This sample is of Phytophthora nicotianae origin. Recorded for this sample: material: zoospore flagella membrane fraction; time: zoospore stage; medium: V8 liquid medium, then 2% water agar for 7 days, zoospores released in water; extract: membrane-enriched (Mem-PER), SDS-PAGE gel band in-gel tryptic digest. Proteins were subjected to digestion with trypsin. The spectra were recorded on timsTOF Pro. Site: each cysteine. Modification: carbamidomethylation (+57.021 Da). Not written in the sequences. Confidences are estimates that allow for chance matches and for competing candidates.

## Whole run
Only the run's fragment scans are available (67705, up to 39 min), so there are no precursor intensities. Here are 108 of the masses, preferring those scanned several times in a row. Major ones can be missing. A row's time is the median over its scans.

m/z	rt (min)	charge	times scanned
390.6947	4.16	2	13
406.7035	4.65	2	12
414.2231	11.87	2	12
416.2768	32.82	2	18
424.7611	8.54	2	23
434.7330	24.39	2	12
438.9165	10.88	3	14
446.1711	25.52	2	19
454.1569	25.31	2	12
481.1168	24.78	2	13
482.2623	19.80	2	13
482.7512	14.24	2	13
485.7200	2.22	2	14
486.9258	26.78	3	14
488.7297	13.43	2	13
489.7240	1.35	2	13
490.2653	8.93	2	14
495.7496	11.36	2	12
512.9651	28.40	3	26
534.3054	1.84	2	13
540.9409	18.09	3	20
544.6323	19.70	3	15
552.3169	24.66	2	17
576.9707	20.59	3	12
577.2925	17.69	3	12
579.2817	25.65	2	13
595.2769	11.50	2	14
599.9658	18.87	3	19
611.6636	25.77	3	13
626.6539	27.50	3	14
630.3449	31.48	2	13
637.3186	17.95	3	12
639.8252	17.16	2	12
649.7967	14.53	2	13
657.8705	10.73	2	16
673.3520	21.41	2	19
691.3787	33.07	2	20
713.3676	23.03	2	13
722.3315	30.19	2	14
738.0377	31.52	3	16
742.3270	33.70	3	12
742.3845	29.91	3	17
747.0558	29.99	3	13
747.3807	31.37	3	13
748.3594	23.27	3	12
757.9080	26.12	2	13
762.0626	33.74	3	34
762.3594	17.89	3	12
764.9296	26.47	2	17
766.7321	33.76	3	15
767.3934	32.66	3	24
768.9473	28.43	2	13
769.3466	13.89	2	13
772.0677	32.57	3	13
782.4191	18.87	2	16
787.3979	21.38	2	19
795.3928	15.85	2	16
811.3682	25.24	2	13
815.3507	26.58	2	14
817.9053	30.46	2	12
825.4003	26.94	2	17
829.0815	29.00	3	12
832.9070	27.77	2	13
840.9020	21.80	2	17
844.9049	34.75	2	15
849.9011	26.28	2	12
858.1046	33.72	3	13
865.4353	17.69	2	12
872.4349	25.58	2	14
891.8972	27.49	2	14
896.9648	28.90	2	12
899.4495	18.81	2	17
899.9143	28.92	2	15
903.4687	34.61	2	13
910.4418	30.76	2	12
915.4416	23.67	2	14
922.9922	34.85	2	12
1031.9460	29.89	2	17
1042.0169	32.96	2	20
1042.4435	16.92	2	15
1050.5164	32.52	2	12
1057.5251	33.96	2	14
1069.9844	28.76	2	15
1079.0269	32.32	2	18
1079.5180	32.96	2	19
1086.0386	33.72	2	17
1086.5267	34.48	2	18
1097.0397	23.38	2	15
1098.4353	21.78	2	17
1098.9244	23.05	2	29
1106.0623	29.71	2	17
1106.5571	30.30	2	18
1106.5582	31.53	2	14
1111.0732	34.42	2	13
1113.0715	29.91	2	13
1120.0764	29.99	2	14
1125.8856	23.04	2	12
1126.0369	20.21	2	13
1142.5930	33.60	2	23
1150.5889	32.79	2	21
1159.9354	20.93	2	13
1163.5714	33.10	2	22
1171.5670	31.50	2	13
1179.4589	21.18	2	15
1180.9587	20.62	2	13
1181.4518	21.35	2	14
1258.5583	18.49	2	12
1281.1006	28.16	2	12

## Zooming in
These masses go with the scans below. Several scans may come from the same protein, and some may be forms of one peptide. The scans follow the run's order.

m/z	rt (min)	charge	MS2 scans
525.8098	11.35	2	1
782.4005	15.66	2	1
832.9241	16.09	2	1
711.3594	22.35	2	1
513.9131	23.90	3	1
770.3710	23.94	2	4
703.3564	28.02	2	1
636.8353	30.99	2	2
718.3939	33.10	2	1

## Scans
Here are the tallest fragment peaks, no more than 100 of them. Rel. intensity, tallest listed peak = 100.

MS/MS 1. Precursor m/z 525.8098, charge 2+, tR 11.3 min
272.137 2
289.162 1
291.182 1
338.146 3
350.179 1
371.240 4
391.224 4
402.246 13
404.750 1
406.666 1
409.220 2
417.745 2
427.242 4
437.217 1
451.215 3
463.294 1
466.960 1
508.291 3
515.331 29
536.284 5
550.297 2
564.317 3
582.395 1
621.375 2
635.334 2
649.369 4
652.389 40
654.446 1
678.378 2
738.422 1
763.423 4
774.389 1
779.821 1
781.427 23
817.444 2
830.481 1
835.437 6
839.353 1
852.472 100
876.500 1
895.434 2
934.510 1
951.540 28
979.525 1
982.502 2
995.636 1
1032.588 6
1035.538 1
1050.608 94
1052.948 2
Peak identities: y2-NH3 (272.14), y2 (289.16), internal AEH (338.15), y6++ (391.22), y3 (402.25), internal VAEH (437.22), a5 (508.29), y4 (515.33), b5 (536.28), a6 (621.38), b6 (649.37), y5 (652.39), y6-H2O (763.42), y6 (781.43), y7-NH3 (835.44), y7 (852.47), b8 (876.50), y8-NH3 (934.51), y8 (951.54), p (1050.61)
Candidate: VVAEHLINR (prob. 0.99)
From: Serine/threonine-protein kinase drkB (AM587_10004126, A0A0W8C5U5)

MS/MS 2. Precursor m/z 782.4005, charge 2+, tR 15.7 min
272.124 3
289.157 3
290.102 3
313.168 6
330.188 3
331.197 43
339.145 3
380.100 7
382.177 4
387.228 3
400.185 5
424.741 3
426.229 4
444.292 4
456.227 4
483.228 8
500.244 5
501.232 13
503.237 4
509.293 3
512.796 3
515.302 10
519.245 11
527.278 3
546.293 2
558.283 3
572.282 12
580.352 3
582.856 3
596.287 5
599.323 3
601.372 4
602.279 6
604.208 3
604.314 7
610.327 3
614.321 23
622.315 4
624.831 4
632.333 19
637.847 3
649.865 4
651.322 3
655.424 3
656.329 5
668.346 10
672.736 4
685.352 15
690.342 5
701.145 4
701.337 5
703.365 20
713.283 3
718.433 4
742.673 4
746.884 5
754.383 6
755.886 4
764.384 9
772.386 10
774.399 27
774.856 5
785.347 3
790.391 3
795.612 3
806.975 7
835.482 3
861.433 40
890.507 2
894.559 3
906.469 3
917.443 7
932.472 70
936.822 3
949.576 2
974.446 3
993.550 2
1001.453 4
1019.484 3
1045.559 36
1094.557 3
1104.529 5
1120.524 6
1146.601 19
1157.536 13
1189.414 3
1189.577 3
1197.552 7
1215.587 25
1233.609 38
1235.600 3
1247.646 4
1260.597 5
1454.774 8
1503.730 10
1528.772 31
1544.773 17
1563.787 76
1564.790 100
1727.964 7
Peak identities: internal SSD (290.10), y3 (331.20), internal TTLA (387.23), b5-H2O (400.19), b6-H2O (501.23), b6 (519.25), b7-H2O (614.32), b7 (632.33), b8-H2O (685.35), b8 (703.37), b9-H2O (772.39), y8 (774.40), b9 (790.39), y9 (861.43), y10 (932.47), b11-H2O (974.45), y11 (1045.56), b13 (1120.52), y12 (1146.60), b14-H2O (1215.59), b14 (1233.61), y13 (1247.65), p (1563.79), p iso1 (1564.79)
Candidate: GTASTTLASSDGAIPSK (prob. 0.99)
From: Serine/threonine-protein kinase drkB (AM587_10004126, A0A0W8C5U5)

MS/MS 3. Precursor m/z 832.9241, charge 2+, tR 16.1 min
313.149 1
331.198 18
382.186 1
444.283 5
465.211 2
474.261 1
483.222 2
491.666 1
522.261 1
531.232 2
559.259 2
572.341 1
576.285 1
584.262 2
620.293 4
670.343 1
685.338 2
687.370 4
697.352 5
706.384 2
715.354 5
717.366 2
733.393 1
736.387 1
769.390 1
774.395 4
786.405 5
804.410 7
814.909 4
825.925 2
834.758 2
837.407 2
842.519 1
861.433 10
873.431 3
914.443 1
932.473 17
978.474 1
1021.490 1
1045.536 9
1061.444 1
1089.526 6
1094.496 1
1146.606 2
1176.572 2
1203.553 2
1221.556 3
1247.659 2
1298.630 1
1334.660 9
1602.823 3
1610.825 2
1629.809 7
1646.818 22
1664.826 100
Relative to scan 2, the neutral mass is about 101.05 Da heavier. Shared peaks include that scan's y3, y8, y9, y10, y11, y12 and y13. Moved by the same mass: scan 2's b6 to 620.29 (b7 here), b8 to 804.41 (b9 here), b13 to 1221.56 (b14 here), b14 to 1334.66 (b15 here).
Peak identities: b4-H2O (313.15), y3 (331.20), y4 (444.28), y6 (572.34), b7 (620.29), y7-NH3 (670.34), y7 (687.37), b8-H2O (715.35), y8 (774.40), b9-H2O (786.41), b9 (804.41), y9 (861.43), b10-H2O (873.43), y10-H2O (914.44), y10 (932.47), b11 (978.47), y11 (1045.54), y12 (1146.61), b14-H2O (1203.55), b14 (1221.56), y13 (1247.66), b15 (1334.66)
Candidate: TGTASTTLASSDGAIPSK (prob. 0.99)
From: Serine/threonine-protein kinase drkB (AM587_10004126, A0A0W8C5U5)

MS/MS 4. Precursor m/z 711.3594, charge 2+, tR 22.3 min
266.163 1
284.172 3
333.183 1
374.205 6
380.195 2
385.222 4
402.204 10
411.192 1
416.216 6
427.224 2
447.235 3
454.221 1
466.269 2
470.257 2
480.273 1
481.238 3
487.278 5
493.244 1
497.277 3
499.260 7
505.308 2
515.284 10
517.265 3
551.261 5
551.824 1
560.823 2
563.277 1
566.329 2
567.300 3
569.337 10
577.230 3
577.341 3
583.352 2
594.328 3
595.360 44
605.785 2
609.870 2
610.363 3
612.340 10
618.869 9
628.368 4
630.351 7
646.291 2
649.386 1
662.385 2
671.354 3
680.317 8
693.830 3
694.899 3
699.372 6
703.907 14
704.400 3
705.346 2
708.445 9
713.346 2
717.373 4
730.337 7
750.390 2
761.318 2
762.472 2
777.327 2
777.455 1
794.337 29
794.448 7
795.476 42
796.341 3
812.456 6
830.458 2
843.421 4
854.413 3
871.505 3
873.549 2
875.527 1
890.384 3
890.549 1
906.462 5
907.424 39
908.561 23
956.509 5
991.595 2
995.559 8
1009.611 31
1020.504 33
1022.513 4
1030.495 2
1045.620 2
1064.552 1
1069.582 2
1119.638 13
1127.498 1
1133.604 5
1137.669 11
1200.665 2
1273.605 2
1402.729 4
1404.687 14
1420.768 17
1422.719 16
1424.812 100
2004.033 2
Peak identities: y3 (333.18), a4 (374.21), b4 (402.20), y4-CH4SO (416.22), y8++ (454.22), b5-H2O (497.28), b5 (515.28), y5 (551.26), y10++ (567.30), b6-H2O (610.36), b6 (628.37), y7-CH4SO (730.34), y7-NH3 (777.33), y7 (794.34), y8-CH4SO (843.42), b8-NH3 (854.41), y8-NH3 (890.38), y8 (907.42), y9-CH4SO (956.51), y9 (1020.50), y10 (1133.60)
Candidate: SSNILLNEAM(+15.99)DAK (prob. 0.90)
From: Serine/threonine-protein kinase drkB (AM587_10004126, A0A0W8C5U5)

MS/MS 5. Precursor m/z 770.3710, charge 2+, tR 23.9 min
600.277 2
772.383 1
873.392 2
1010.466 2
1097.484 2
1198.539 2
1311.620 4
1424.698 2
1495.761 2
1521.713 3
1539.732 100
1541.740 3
Peak identities: y7 (873.39), y8 (1010.47), y9 (1097.48), y10 (1198.54), y11 (1311.62), y12 (1424.70), p (1539.73)
Candidate: DLLTSHACFQGYK (prob. 0.90)
From: Serine/threonine-protein kinase drkB (AM587_10004126, A0A0W8C5U5)

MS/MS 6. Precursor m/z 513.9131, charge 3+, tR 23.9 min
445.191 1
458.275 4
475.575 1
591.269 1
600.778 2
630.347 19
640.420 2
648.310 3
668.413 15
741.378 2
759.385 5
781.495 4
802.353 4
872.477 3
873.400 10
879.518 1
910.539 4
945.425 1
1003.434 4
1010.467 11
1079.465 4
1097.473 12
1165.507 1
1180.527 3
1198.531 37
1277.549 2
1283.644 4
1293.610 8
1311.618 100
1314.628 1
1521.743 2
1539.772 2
The same neutral mass as scan 5, in a different charge state and at about the same time. Shared peaks include that scan's y7, y8, y9, y10 and y11.
Peak identities: y12+++ (475.58), y6 (802.35), y7 (873.40), y8 (1010.47), y9-H2O (1079.47), y9 (1097.47), y10-H2O (1180.53), y10 (1198.53), y11-H2O (1293.61), y11 (1311.62)
Candidate: DLLTSHACFQGYK (prob. 0.98)
From: Serine/threonine-protein kinase drkB (AM587_10004126, A0A0W8C5U5)
Probable co-eluting peptide: RLTSPLLEPGSIEK (3+, m/z 513.96): b4 (458.28), y6 (630.35), b6 (668.41), y7 (759.39), b7 (781.50), y8 (872.48), b8 (910.54)

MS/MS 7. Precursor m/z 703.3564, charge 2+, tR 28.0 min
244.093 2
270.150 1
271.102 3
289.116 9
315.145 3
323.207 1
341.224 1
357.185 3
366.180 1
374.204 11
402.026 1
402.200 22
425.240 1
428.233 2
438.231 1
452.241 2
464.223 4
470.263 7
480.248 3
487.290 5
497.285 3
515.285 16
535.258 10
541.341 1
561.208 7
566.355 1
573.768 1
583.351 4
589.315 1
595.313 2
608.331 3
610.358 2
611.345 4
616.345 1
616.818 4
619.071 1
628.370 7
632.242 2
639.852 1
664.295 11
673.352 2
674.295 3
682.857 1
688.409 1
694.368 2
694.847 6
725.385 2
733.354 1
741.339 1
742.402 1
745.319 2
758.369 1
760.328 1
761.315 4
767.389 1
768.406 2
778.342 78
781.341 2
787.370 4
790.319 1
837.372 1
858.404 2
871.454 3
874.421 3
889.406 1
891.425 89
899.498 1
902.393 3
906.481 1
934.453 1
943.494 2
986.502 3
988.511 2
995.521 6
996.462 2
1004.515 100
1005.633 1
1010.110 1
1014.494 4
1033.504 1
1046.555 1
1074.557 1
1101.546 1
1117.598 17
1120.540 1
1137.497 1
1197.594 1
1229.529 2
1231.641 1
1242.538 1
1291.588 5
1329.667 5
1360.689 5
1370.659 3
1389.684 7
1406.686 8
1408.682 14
Relative to scan 4, this peptide measures about 16.01 Da lighter. Shared peaks include that scan's b4, b5 and b6. Shifted by that mass: that scan's y5 to 535.26, y7 to 778.34, y8 to 891.43, y9 to 1004.52, y10 to 1117.60.
Peak identities: internal NE (244.09), b3-H2O (271.10), b3 (289.12), a4 (374.20), b4 (402.20), y4 (464.22), internal LLNE (470.26), a5 (487.29), b5 (515.29), y5 (535.26), b6-H2O (610.36), b6-NH3 (611.35), b6 (628.37), y6 (664.30), p-NH3++ (694.85), b7-NH3 (725.39), y7-H2O (760.33), y7-NH3 (761.32), y7 (778.34), b8 (871.45), y8 (891.43), y9-H2O (986.50), y9 (1004.52), y10 (1117.60), y11 (1231.64)
Candidate: SSNILLNEAMDAK (prob. 0.99)
From: Serine/threonine-protein kinase drkB (AM587_10004126, A0A0W8C5U5)

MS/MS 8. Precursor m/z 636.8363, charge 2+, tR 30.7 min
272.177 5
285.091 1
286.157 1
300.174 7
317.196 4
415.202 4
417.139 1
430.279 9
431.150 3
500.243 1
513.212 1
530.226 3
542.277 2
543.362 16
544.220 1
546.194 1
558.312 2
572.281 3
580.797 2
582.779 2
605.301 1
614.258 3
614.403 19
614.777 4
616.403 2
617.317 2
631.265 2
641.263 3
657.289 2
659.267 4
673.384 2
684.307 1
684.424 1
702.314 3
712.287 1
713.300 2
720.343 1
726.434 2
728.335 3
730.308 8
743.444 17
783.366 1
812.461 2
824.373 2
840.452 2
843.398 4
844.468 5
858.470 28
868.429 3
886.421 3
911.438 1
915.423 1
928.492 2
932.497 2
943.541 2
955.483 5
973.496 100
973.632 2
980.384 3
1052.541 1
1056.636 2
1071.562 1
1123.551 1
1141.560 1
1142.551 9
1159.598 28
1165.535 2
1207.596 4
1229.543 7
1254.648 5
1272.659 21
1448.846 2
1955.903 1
Peak identities: a2 (272.18), b2 (300.17), y3 (317.20), b3 (415.20), internal WDD (417.14), y4 (430.28), b4 (530.23), y5 (543.36), y6 (614.40), b5-H2O (641.26), b5 (659.27), a6 (702.31), b6-H2O (712.29), b6 (730.31), y7 (743.44), y8-H2O (840.45), b7 (843.40), y8 (858.47), y9-H2O (955.48), y9 (973.50), y10-H2O (1141.56), y10-NH3 (1142.55), p (1272.66)
Candidate: LWDDEAIIAAR (prob. 0.99)
From: Serine/threonine-protein kinase drkB (AM587_10004126, A0A0W8C5U5)

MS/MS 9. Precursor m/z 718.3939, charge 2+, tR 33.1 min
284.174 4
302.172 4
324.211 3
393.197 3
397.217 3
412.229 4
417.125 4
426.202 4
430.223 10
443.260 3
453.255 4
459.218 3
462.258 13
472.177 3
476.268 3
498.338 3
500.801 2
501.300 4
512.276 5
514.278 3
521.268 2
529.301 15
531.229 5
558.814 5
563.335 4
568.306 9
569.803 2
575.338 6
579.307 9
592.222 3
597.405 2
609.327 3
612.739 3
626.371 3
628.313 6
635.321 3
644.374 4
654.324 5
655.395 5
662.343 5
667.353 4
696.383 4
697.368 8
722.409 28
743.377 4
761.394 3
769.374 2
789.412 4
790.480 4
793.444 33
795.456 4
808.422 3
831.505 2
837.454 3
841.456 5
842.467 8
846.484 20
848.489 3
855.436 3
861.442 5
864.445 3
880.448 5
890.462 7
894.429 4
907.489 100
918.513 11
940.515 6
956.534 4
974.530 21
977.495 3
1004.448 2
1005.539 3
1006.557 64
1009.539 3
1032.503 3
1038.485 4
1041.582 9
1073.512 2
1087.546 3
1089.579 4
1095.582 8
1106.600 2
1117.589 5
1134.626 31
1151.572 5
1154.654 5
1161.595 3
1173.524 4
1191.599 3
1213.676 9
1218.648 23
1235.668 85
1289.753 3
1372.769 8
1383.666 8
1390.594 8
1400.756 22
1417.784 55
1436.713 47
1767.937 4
Peak identities: b3 (302.17), b4 (430.22), y4 (462.26), a5 (501.30), b5-NH3 (512.28), b5 (529.30), y10-H2O++ (558.81), y5 (575.34), y11-H2O++ (609.33), y6 (722.41), y7 (793.44), b8 (861.44), y8-NH3 (890.46), y8 (907.49), b9-H2O (956.53), b9 (974.53), y9 (1006.56), y10-NH3 (1117.59), y10 (1134.63), y11-NH3 (1218.65), y11 (1235.67)
Candidate: SLTQVNAFLSEVK (prob. 0.99)
From: Serine/threonine-protein kinase drkB (AM587_10004126, A0A0W8C5U5)

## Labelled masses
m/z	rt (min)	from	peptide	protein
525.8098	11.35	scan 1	VVAEHLINR	Serine/threonine-protein kinase drkB (A0A0W8C5U5)
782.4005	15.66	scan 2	GTASTTLASSDGAIPSK	Serine/threonine-protein kinase drkB (A0A0W8C5U5)
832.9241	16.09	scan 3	TGTASTTLASSDGAIPSK	Serine/threonine-protein kinase drkB (A0A0W8C5U5)
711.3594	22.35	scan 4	SSNILLNEAM(+15.99)DAK	Serine/threonine-protein kinase drkB (A0A0W8C5U5)
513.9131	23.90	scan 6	DLLTSHACFQGYK	Serine/threonine-protein kinase drkB (A0A0W8C5U5)
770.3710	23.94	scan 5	DLLTSHACFQGYK	Serine/threonine-protein kinase drkB (A0A0W8C5U5)
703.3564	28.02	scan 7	SSNILLNEAMDAK	Serine/threonine-protein kinase drkB (A0A0W8C5U5)
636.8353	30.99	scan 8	LWDDEAIIAAR	Serine/threonine-protein kinase drkB (A0A0W8C5U5)
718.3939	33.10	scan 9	SLTQVNAFLSEVK	Serine/threonine-protein kinase drkB (A0A0W8C5U5)

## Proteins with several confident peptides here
- Scans 1, 2, 3, 4, 5, 6, 7, 8 and 9: 7 peptides of Serine/threonine-protein kinase drkB (AM587_10004126, A0A0W8C5U5). These scans cover residues 242-254, 363-391, 397-405, 433-445 and 528-540 of its 670 residues.